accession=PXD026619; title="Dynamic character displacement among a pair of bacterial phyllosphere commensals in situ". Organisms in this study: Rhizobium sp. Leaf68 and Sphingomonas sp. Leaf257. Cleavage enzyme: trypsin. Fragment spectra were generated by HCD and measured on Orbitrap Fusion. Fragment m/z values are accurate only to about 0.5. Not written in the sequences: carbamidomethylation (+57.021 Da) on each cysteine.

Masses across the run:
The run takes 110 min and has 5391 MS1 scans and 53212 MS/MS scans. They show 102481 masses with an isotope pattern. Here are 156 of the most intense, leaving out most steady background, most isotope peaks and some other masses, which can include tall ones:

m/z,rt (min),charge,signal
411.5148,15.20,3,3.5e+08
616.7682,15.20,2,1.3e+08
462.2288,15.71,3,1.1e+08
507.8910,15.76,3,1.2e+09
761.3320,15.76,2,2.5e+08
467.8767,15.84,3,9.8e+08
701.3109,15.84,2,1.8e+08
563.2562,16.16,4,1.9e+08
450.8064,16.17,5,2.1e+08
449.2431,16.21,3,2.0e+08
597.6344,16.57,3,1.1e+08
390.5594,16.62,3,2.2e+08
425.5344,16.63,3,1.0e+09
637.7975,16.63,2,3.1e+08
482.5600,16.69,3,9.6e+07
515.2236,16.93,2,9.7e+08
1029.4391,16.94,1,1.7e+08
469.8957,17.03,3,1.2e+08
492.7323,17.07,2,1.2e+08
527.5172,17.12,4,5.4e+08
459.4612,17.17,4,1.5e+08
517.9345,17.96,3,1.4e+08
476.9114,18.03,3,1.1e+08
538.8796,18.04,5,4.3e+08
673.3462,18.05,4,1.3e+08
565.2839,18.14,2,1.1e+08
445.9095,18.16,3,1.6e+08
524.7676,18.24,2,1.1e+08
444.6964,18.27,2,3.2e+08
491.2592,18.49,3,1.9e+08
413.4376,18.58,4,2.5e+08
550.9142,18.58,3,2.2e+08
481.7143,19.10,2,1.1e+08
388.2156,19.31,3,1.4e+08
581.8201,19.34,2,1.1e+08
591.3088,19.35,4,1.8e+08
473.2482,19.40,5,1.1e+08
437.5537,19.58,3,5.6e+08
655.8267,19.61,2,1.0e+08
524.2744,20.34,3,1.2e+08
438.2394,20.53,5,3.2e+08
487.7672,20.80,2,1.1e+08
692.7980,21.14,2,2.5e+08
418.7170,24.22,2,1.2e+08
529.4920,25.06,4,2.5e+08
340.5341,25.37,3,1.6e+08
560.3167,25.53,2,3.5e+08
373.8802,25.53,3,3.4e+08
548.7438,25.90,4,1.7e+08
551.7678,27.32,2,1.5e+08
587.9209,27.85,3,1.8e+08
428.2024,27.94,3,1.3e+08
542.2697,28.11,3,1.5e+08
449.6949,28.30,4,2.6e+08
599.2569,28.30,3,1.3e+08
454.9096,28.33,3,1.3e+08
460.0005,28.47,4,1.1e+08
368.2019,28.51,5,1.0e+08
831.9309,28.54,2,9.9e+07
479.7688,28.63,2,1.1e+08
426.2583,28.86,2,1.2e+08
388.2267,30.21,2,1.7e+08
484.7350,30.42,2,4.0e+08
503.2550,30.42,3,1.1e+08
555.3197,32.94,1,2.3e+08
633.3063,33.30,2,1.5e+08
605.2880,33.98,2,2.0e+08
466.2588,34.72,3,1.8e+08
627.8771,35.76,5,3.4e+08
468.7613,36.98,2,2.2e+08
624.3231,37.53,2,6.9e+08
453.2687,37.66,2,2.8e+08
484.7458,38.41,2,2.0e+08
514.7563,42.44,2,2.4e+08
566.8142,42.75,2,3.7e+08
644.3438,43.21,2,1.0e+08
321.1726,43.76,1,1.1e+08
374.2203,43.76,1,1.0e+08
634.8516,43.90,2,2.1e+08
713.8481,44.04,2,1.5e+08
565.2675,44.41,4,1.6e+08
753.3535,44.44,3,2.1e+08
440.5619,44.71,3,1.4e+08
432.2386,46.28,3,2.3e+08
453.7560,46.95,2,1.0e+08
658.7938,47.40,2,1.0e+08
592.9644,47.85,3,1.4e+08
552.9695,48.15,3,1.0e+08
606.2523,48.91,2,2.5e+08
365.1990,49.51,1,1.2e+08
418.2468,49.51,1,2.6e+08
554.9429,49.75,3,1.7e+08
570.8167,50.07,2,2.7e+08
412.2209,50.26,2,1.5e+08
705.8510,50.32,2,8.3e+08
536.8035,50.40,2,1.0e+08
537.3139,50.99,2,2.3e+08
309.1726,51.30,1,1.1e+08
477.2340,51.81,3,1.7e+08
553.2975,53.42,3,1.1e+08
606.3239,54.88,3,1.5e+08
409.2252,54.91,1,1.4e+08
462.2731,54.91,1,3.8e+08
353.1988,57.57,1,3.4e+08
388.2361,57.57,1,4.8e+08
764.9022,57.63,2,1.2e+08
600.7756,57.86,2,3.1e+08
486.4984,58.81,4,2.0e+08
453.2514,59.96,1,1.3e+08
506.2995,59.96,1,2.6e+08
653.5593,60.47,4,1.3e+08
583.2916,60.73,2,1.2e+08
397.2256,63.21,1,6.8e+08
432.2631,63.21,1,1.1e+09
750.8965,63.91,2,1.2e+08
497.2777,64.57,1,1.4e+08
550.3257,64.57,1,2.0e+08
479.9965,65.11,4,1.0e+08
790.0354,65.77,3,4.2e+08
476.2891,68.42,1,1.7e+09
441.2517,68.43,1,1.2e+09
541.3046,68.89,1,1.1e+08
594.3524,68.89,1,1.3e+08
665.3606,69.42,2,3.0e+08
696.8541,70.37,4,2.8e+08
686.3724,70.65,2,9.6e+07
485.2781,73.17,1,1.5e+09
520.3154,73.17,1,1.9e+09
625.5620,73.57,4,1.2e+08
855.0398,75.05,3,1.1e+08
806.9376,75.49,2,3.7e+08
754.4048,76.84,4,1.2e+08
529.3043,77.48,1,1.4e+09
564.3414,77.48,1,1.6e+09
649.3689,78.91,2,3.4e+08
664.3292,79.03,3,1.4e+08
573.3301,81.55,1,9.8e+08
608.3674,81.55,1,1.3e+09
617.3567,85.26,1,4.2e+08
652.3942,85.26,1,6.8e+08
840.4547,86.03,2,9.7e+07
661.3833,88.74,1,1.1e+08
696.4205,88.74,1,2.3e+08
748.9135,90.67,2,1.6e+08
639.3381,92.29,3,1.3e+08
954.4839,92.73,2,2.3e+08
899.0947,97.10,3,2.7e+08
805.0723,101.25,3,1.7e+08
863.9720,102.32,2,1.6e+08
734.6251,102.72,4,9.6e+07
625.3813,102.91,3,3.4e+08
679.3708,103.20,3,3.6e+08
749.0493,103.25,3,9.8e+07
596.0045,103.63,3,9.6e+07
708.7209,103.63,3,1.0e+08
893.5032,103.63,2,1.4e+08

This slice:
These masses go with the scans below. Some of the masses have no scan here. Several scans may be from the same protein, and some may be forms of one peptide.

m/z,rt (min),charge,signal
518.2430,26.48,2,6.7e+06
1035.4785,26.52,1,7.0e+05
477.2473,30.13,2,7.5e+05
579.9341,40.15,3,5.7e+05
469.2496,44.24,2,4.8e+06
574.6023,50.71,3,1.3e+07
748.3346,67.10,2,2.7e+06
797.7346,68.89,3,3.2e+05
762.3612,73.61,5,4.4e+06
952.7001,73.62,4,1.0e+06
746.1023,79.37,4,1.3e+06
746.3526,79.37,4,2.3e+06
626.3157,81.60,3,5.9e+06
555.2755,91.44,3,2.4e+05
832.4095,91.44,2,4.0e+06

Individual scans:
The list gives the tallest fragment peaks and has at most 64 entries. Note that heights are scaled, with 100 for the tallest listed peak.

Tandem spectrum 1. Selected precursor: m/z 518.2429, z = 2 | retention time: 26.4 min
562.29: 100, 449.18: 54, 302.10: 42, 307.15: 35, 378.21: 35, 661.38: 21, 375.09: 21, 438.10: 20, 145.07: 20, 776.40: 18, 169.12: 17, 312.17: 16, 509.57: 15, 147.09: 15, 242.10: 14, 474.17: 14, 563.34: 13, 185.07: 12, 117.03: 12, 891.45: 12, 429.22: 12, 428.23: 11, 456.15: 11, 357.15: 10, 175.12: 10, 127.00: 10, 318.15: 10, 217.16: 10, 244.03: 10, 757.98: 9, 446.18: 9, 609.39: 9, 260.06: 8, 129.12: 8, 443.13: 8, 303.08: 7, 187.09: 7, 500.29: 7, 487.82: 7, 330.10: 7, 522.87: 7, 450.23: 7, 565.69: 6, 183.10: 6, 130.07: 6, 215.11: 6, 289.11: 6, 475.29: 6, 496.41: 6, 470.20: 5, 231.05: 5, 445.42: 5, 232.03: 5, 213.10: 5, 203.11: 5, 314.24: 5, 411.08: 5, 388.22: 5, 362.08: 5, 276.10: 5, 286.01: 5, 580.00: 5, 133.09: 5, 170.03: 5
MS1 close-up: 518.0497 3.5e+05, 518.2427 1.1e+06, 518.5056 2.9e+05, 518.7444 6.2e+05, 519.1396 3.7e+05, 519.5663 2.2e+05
Best candidate: GSDDVLAACK, probability 99%
Protein: NAD(P)H-dependent oxidoreductase subunit E (HKX05_02215, A0A147J9Y1, Sphingomonas sanguinis)
Matched peaks: 147.09 is y1 | 307.15 is y2 | 378.21 is y3 | 449.18 is y4 | 562.29 is y5 | 661.38 is y6 | 776.40 is y7 | 891.45 is y8 | 145.07 is b2 | 260.06 is b3 | 375.09 is b4 | 474.17 is b5 | 129.12 is y1-H2O | 289.11 is y2-H2O | 127.00 is b2-H2O | 242.10 is b3-H2O | 357.15 is b4-H2O | 456.15 is b5-H2O | 117.03 is a2 | 446.18 is y8++ or a5 | 509.57 is p-H2O++ | 450.23 is y4 isotope | 475.29 is b5 isotope | 563.34 is y5 isotope

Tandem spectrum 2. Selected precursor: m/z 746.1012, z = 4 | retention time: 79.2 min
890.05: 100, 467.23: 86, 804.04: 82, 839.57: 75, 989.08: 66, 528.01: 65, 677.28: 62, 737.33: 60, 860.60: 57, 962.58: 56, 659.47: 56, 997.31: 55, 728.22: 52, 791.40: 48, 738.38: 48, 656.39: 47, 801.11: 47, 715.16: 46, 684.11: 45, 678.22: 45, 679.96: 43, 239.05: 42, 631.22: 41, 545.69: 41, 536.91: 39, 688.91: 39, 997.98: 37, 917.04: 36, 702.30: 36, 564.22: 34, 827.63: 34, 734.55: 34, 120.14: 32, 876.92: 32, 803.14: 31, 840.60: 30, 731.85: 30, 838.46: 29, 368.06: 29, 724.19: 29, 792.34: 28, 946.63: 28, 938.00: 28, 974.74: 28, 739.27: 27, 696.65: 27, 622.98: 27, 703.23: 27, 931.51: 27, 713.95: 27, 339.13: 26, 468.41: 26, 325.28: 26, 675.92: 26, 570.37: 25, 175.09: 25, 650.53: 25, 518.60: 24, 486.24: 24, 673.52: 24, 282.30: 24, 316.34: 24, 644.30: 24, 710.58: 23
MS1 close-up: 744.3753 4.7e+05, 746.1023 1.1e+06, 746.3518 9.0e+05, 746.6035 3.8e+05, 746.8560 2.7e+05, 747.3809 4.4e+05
Best candidate: HTVEPIGGPTTLTAMVGDNHDYRGEWGA, probability 99%
Protein: NAD(P)H-dependent oxidoreductase subunit E (HKX05_02215, A0A147J9Y1, Sphingomonas sanguinis)
Matched peaks: 838.46 is y7 | 804.04 is y14++ | 839.57 is y15++ | 890.05 is y16++ | 997.31 is y18++ | 239.05 is b2 | 120.14 is b2++ | 467.23 is b4 | 564.22 is b5 | 677.28 is b6 | 339.13 is b6++ | 791.40 is b8 | 545.69 is b11++ or y9++ | 946.63 is b19++ or y17++ | 468.41 is b4 isotope | 792.34 is b8 isotope

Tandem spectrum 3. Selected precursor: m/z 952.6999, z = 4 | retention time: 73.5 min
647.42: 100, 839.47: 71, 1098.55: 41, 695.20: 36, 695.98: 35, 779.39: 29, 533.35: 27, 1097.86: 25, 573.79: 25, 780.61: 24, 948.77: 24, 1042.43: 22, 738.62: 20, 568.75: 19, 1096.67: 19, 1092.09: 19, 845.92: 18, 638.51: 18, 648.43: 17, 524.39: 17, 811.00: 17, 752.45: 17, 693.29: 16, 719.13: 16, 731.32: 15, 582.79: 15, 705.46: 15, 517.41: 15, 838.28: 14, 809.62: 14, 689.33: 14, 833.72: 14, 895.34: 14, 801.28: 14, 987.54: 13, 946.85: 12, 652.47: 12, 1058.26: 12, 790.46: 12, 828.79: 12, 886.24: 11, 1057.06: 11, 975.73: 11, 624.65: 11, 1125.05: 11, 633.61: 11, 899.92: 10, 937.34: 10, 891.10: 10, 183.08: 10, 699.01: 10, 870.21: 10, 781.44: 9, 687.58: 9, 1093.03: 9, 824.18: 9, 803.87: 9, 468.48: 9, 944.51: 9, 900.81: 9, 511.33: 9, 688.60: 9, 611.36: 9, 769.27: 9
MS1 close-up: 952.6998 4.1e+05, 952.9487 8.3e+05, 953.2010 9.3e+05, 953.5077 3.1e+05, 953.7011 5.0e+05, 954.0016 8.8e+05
Compared with scan 2, the neutral mass is about 826.39 Da heavier. The peaks in common include that scan's y7. Moved by the same mass, divided by the ion's charge: that scan's b2++ to 533.35 (b10++ here), b6++ to 752.45 (b14++ here).
Best candidate: TGTQEPGRHTVEPIGGPTTLTAMVGDNHDYRGEWGA, probability 90%
Protein: NAD(P)H-dependent oxidoreductase subunit E (HKX05_02215, A0A147J9Y1, Sphingomonas sanguinis)
Matched peaks: 838.28 is y7 | 769.27 is y22+++ | 517.41 is b5 | 533.35 is b10++ | 582.79 is b11++ | 647.42 is b12++ | 752.45 is b14++ | 809.62 is b16++ | 839.47 is y15++ or y24+++

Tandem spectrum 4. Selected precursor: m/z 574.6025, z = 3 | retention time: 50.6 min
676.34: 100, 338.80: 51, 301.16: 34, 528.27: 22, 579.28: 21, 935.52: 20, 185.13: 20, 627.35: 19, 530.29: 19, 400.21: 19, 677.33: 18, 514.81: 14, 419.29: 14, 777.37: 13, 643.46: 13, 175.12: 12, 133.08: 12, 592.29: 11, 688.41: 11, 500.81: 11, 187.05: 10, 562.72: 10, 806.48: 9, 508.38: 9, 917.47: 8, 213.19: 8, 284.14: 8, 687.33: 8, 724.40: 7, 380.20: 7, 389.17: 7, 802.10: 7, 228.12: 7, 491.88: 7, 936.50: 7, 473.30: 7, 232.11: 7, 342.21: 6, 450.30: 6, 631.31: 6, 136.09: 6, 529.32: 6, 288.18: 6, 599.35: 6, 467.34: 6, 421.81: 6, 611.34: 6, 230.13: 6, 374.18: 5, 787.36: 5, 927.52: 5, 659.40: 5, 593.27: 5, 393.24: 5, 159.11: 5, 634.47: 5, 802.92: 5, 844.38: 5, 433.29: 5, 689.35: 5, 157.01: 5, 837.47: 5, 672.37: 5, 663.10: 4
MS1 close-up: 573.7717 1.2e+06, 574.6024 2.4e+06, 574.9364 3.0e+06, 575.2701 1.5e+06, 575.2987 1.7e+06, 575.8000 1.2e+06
Best candidate: YHVQVCGTTPCMLR, probability 99%
Protein: NAD(P)H-dependent oxidoreductase subunit E (HKX05_02215, A0A147J9Y1, Sphingomonas sanguinis)
Matched peaks: 175.12 is y1 | 288.18 is y2 | 419.29 is y3 | 579.28 is y4 | 676.34 is y5 | 338.80 is y5++ | 777.37 is y6 | 389.17 is y6++ | 935.52 is y8 | 301.16 is b2 | 400.21 is b3 | 528.27 is b4 | 627.35 is b5 | 787.36 is b6 | 844.38 is b7 | 473.30 is b8++ | 643.46 is b11-H2O++ | 599.35 is a5 | 917.47 is y8-H2O or a8 | 529.32 is b4 isotope | 677.33 is y5 isotope | 936.50 is y8 isotope

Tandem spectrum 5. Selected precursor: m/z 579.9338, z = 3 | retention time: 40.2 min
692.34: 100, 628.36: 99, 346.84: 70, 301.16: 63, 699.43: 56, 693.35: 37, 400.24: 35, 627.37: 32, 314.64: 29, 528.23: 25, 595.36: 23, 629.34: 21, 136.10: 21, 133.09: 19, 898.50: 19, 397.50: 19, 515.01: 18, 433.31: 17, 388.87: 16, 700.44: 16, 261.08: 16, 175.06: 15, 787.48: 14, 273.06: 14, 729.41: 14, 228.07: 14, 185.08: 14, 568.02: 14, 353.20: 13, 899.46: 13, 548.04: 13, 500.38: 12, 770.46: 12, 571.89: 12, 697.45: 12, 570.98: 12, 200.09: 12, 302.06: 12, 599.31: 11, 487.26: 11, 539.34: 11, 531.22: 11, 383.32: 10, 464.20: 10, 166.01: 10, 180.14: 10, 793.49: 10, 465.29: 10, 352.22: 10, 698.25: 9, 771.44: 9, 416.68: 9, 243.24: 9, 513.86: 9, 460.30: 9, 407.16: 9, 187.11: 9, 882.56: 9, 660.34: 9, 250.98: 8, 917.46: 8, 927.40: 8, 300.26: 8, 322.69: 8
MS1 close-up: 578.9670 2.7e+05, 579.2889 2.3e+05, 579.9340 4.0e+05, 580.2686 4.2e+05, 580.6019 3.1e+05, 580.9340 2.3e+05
Against scan 4, the neutral mass is about 15.99 Da heavier. Shared peaks include that scan's b2, b3, b4, b5, b6 and y1. Shifted by that mass, divided by the ion's charge: that scan's y4 to 595.36, y5 to 692.34, y5++ to 346.84, y6 to 793.49.
Best candidate: YHVQVCGTTPCM(ox)LR, probability 99%
Protein: NAD(P)H-dependent oxidoreductase subunit E (HKX05_02215, A0A147J9Y1, Sphingomonas sanguinis)
Matched peaks: 175.06 is y1 | 595.36 is y4 | 692.34 is y5 | 346.84 is y5++ | 793.49 is y6 | 301.16 is b2 | 400.24 is b3 | 528.23 is b4 | 627.37 is b5 | 787.48 is b6 | 927.40 is b8-H2O | 599.31 is a5 | 136.10 is Imm-Y | 693.35 is y5 isotope

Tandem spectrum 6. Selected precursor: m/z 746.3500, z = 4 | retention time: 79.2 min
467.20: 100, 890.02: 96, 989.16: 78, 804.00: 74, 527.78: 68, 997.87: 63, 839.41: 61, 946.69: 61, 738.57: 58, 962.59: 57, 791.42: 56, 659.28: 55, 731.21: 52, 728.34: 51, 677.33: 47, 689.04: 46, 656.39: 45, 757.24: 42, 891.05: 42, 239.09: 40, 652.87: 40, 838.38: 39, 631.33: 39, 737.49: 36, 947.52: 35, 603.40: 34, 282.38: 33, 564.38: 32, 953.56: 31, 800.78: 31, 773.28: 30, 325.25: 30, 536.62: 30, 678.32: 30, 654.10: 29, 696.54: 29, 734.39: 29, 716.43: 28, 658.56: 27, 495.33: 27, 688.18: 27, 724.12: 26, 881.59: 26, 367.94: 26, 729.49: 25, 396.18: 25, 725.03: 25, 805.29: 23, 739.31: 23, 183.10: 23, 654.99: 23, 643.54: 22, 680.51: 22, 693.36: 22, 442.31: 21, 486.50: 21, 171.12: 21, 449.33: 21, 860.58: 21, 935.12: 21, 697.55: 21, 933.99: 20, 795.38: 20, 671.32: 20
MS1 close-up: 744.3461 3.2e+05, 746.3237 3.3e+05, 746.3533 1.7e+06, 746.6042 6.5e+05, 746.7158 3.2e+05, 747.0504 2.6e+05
Best candidate: HTVEPIGGPTTLTAMVGDNHDYRGEWGA picked at isotope +1, probability 55% / HTVEPIGGPTTLTAMVGDN(deam)HDYRGEWGA, probability 30%
Deamidation and a 13C precursor both add about 1 Da.
Protein: NAD(P)H-dependent oxidoreductase subunit E (HKX05_02215, A0A147J9Y1, Sphingomonas sanguinis)
Matched peaks under the best match: 838.38 is y7 | 804.00 is y14++ | 839.41 is y15++ | 890.02 is y16++ | 731.21 is y20+++ | 239.09 is b2 | 467.20 is b4 | 564.38 is b5 | 677.33 is b6 | 734.39 is b7 | 367.94 is b7++ | 791.42 is b8 | 396.18 is b8++ | 495.33 is b10++ | 652.87 is b13++ | 716.43 is b7-H2O | 946.69 is y17++ or b19++

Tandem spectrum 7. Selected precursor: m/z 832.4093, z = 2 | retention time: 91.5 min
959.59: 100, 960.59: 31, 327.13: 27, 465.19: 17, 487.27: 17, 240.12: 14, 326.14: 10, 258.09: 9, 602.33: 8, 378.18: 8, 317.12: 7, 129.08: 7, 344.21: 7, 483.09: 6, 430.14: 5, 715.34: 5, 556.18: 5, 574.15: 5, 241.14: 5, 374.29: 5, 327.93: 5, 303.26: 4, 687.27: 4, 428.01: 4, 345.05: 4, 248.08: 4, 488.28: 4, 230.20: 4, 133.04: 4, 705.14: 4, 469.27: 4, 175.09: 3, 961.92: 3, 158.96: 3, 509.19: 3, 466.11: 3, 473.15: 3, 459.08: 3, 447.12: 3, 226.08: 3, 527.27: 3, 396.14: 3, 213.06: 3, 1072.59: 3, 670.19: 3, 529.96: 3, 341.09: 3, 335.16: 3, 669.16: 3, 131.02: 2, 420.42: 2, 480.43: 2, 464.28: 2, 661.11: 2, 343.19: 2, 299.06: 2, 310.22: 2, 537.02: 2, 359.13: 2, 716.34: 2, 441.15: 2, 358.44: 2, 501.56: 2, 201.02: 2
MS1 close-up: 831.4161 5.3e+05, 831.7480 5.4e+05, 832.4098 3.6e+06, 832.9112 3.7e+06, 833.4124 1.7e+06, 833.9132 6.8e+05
Best candidate: EQSCSIPFLDLAQR, probability 99%
Protein: NAD(P)H-dependent oxidoreductase subunit E (HKX05_02215, A0A147J9Y1, Sphingomonas sanguinis)
Matched peaks: 175.09 is y1 | 303.26 is y2 | 374.29 is y3 | 487.27 is y4 | 602.33 is y5 | 715.34 is y6 | 959.59 is y8 | 1072.59 is y9 | 258.09 is b2 | 705.14 is b6 | 469.27 is y4-H2O | 240.12 is b2-H2O | 327.13 is b3-H2O | 574.15 is b5-H2O | 687.27 is b6-H2O | 230.20 is a2 | 317.12 is a3 | 716.34 is y6 isotope | 960.59 is y8 isotope

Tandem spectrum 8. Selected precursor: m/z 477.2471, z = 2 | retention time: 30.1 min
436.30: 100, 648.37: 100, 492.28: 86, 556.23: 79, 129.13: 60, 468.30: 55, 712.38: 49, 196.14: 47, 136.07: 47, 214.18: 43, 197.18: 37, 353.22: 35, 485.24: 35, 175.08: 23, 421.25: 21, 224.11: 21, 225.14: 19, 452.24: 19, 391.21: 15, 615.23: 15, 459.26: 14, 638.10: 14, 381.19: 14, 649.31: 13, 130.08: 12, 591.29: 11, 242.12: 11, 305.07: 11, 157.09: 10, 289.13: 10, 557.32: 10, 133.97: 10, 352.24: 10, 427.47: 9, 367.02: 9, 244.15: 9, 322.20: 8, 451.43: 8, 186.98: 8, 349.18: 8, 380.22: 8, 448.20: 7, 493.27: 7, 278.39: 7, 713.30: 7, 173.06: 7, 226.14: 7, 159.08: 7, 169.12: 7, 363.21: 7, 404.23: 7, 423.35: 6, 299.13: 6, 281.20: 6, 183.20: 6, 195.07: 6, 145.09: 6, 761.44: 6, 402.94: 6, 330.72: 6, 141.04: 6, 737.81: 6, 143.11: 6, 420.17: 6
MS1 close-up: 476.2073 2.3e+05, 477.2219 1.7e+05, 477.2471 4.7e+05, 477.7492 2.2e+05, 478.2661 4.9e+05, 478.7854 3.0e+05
Best candidate: QLGVAYM(ox)R, probability 99%
Protein: NAD(P)H-dependent oxidoreductase subunit E (HKX05_02215, A0A147J9Y1, Sphingomonas sanguinis)
Matched peaks: 175.08 is y1 | 322.20 is y2 | 485.24 is y3 | 556.23 is y4 | 712.38 is y6 | 242.12 is b2 | 299.13 is b3 | 157.09 is y1-H2O | 305.07 is y2-NH3 | 224.11 is b2-H2O | 281.20 is b3-H2O | 380.22 is b4-H2O | 381.19 is b4-NH3 | 452.24 is b5-NH3 | 615.23 is b6-NH3 | 761.44 is b7-H2O | 214.18 is a2 | 468.30 is p-H2O++ | 136.07 is Imm-Y | 557.32 is y4 isotope | 713.30 is y6 isotope

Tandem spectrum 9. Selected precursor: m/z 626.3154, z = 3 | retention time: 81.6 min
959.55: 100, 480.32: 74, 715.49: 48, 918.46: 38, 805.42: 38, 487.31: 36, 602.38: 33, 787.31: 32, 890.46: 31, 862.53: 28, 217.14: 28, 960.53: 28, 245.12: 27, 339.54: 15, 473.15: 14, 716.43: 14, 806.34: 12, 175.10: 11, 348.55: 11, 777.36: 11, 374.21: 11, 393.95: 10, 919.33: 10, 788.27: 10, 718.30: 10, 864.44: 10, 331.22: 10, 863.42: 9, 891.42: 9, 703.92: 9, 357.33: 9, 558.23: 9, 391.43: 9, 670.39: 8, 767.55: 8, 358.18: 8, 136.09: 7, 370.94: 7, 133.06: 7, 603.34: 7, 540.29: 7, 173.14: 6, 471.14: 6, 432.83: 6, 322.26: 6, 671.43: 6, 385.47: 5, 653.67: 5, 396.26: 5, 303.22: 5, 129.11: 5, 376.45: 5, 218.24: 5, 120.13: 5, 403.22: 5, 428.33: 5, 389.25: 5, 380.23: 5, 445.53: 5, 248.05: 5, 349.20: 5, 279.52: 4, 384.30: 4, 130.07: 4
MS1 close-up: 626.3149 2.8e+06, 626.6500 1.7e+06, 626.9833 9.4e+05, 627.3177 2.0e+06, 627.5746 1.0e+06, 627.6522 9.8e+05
Relative to scan 7, the neutral mass is about 213.12 Da heavier. The peaks in common include that scan's y1, y2, y3, y4, y5, y6 and y8. Moved by the same mass: scan 7's b6 to 918.46 (b8 here).
Best candidate: GREQSCSIPFLDLAQR, probability 99%
Protein: NAD(P)H-dependent oxidoreductase subunit E (HKX05_02215, A0A147J9Y1, Sphingomonas sanguinis)
Matched peaks: 175.10 is y1 | 303.22 is y2 | 374.21 is y3 | 487.31 is y4 | 602.38 is y5 | 715.49 is y6 | 862.53 is y7 | 959.55 is y8 | 480.32 is y8++ | 703.92 is y12++ | 558.23 is b5 | 718.30 is b6 | 805.42 is b7 | 403.22 is b7++ | 918.46 is b8 | 540.29 is b5-H2O | 787.31 is b7-H2O | 777.36 is a7 | 120.13 is Imm-F | 603.34 is y5 isotope | 716.43 is y6 isotope | 788.27 is b7-H2O isotope | 806.34 is b7 isotope | 863.42 is y7 isotope | 919.33 is b8 isotope | 960.53 is y8 isotope

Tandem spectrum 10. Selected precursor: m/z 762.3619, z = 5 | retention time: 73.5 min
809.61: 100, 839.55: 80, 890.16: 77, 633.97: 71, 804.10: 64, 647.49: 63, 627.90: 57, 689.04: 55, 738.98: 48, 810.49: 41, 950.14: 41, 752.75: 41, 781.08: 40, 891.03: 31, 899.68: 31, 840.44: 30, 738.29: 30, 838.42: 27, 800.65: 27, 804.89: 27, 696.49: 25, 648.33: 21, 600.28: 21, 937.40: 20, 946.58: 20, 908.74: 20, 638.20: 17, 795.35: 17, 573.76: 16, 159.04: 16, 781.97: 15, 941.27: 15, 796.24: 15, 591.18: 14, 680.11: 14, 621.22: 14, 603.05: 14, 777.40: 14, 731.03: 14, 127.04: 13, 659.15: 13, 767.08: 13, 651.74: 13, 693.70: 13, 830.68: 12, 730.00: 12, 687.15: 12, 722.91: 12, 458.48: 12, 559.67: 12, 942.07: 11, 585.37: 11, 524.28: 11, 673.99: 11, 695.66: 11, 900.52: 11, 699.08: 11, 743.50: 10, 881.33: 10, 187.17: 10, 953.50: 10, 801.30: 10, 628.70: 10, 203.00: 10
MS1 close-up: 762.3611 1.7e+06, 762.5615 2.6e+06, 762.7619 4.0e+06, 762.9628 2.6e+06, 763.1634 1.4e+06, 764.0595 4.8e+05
Same neutral mass as scan 3, at another charge and at about the same time. Shared peaks include that scan's b12++, b14++, b16++ and y7.
Best candidate: TGTQEPGRHTVEPIGGPTTLTAMVGDNHDYRGEWGA, probability 99%
Protein: NAD(P)H-dependent oxidoreductase subunit E (HKX05_02215, A0A147J9Y1, Sphingomonas sanguinis)
Matched peaks: 838.42 is y7 | 953.50 is y8 | 689.04 is y12++ | 804.10 is y14++ | 890.16 is y16++ | 647.49 is b12++ | 752.75 is b14++ | 781.08 is b15++ | 809.61 is b16++ | 908.74 is b18++ | 899.68 is b18-H2O++ | 950.14 is b19-H2O++ | 839.55 is y15++ or y24+++

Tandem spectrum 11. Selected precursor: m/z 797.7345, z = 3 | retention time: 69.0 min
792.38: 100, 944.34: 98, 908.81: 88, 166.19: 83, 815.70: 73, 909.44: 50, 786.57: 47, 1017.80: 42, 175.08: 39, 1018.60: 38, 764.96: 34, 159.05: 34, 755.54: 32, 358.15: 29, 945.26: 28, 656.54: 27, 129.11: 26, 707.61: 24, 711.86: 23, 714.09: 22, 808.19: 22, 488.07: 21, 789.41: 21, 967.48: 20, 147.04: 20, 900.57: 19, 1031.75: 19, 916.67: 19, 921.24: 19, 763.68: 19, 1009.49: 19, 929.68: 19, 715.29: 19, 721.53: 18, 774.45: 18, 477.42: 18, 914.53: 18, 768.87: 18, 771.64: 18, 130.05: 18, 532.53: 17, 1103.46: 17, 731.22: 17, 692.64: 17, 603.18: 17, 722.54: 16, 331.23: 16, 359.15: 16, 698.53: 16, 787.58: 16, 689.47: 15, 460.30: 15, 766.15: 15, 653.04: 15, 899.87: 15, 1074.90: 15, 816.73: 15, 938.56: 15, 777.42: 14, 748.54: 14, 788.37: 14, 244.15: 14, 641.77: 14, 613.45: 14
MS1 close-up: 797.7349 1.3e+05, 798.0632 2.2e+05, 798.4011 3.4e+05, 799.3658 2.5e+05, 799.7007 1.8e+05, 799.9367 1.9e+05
Best candidate: WGNFAWTDENQKKANEILAR, probability 99%
Protein: NAD(P)H-dependent oxidoreductase subunit E (HKX05_02215, A0A147J9Y1, Sphingomonas sanguinis)
Matched peaks: 175.08 is y1 | 786.57 is y7 | 914.53 is y8 | 707.61 is y12++ | 764.96 is y13++ | 815.70 is y14++ | 908.81 is y15++ | 944.34 is y16++ | 1017.80 is y17++ | 1074.90 is y18++ | 1103.46 is y19++ | 244.15 is b2 | 358.15 is b3 | 159.05 is Imm-W | 787.58 is y7 isotope

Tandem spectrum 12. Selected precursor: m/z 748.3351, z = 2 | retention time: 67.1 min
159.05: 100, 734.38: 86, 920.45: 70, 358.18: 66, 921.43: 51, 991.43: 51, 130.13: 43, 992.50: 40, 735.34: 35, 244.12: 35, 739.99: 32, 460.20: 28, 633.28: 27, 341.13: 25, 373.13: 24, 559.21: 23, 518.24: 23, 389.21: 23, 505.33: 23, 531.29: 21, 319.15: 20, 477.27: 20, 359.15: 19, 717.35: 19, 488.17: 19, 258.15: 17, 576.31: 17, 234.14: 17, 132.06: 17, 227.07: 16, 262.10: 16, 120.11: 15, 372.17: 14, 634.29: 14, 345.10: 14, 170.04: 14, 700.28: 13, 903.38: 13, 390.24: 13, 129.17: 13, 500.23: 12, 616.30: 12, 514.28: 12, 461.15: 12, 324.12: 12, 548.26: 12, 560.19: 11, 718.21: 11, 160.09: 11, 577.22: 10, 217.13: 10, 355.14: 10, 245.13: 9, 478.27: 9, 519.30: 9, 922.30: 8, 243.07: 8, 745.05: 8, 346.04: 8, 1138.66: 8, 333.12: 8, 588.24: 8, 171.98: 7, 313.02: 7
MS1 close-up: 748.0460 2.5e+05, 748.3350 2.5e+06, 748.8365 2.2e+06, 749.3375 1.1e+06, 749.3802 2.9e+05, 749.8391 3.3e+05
Best candidate: WGNFAWTDENQK, probability 99%
Protein: NAD(P)H-dependent oxidoreductase subunit E (HKX05_02215, A0A147J9Y1, Sphingomonas sanguinis)
Matched peaks: 389.21 is y3 | 518.24 is y4 | 633.28 is y5 | 734.38 is y6 | 920.45 is y7 | 991.43 is y8 | 1138.66 is y9 | 244.12 is b2 | 358.18 is b3 | 505.33 is b4 | 576.31 is b5 | 130.13 is y1-NH3 | 258.15 is y2-NH3 | 372.17 is y3-NH3 | 500.23 is y4-H2O | 616.30 is y5-NH3 | 717.35 is y6-NH3 | 903.38 is y7-NH3 | 341.13 is b3-NH3 | 488.17 is b4-NH3 | 559.21 is b5-NH3 | 477.27 is a4 | 548.26 is a5 | 120.11 is Imm-F | 359.15 is b3 isotope | 519.30 is y4 isotope | 560.19 is b5-NH3 isotope | 634.29 is y5 isotope | 718.21 is y6-NH3 isotope | 735.34 is y6 isotope | 921.43 is y7 isotope | 992.50 is y8 isotope

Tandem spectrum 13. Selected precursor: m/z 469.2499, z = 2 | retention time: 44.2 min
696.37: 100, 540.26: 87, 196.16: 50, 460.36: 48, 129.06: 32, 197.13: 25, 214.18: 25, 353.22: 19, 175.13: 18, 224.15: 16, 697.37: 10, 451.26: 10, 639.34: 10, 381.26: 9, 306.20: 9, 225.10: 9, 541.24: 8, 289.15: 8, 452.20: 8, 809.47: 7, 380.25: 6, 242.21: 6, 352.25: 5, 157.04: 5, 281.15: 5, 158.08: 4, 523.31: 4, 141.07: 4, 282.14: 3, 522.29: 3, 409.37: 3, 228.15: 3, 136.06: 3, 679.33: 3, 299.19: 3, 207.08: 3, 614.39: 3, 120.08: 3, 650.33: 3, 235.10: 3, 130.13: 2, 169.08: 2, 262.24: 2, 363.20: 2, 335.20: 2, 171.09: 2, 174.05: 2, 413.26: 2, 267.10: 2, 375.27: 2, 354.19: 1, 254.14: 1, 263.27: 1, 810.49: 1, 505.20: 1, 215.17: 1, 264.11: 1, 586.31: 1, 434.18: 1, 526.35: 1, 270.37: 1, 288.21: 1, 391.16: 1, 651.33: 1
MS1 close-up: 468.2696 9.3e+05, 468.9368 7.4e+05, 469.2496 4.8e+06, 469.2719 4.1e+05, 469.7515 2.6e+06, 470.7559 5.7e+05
Relative to scan 8, this peptide measures about 15.99 Da lighter. Recurring here: that scan's b2, b3 and y1. Shifted by that mass: scan 8's y2 to 306.20, y4 to 540.26, y6 to 696.37.
Best candidate: QLGVAYMR, probability 99%
Protein: NAD(P)H-dependent oxidoreductase subunit E (HKX05_02215, A0A147J9Y1, Sphingomonas sanguinis)
Matched peaks: 175.13 is y1 | 306.20 is y2 | 540.26 is y4 | 639.34 is y5 | 696.37 is y6 | 809.47 is y7 | 242.21 is b2 | 299.19 is b3 | 157.04 is y1-H2O | 289.15 is y2-NH3 | 522.29 is y4-H2O | 523.31 is y4-NH3 | 679.33 is y6-NH3 | 224.15 is b2-H2O | 281.15 is b3-H2O | 380.25 is b4-H2O | 381.26 is b4-NH3 | 614.39 is b6-H2O | 214.18 is a2 | 451.26 is b5-H2O or y3-H2O | 460.36 is p-H2O++ | 136.06 is Imm-Y | 541.24 is y4 isotope | 697.37 is y6 isotope | 810.49 is y7 isotope

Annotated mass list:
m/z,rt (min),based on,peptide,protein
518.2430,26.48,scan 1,GSDDVLAACK,NAD(P)H-dependent oxidoreductase subunit E (A0A147J9Y1)
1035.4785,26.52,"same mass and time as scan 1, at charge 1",GSDDVLAACK,NAD(P)H-dependent oxidoreductase subunit E (A0A147J9Y1)
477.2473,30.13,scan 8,QLGVAYM(ox)R,NAD(P)H-dependent oxidoreductase subunit E (A0A147J9Y1)
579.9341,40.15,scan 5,YHVQVCGTTPCM(ox)LR,NAD(P)H-dependent oxidoreductase subunit E (A0A147J9Y1)
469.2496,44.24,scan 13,QLGVAYMR,NAD(P)H-dependent oxidoreductase subunit E (A0A147J9Y1)
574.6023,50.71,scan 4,YHVQVCGTTPCMLR,NAD(P)H-dependent oxidoreductase subunit E (A0A147J9Y1)
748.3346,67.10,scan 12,WGNFAWTDENQK,NAD(P)H-dependent oxidoreductase subunit E (A0A147J9Y1)
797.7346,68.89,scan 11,WGNFAWTDENQKKANEILAR,NAD(P)H-dependent oxidoreductase subunit E (A0A147J9Y1)
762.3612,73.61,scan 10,TGTQEPGRHTVEPIGGPTTLTAMVGDNHDYRGEWGA,NAD(P)H-dependent oxidoreductase subunit E (A0A147J9Y1)
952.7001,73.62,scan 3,TGTQEPGRHTVEPIGGPTTLTAMVGDNHDYRGEWGA,NAD(P)H-dependent oxidoreductase subunit E (A0A147J9Y1)
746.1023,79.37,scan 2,HTVEPIGGPTTLTAMVGDNHDYRGEWGA,NAD(P)H-dependent oxidoreductase subunit E (A0A147J9Y1)
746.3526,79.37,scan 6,HTVEPIGGPTTLTAMVGDNHDYRGEWGA picked at isotope +1 (uncertain),NAD(P)H-dependent oxidoreductase subunit E (A0A147J9Y1)
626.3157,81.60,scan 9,GREQSCSIPFLDLAQR,NAD(P)H-dependent oxidoreductase subunit E (A0A147J9Y1)
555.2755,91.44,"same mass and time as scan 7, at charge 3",EQSCSIPFLDLAQR,NAD(P)H-dependent oxidoreductase subunit E (A0A147J9Y1)
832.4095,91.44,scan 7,EQSCSIPFLDLAQR,NAD(P)H-dependent oxidoreductase subunit E (A0A147J9Y1)

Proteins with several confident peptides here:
- Scans 1, 2, 3, 4, 5, 6, 7, 8, 9, 10, 11, 12 and 13: 9 peptides of NAD(P)H-dependent oxidoreductase subunit E (HKX05_02215, A0A147J9Y1, Sphingomonas sanguinis). These scans cover residues 17-36, 40-55, 78-85, 104-127 and 189-224 of its 224 residues.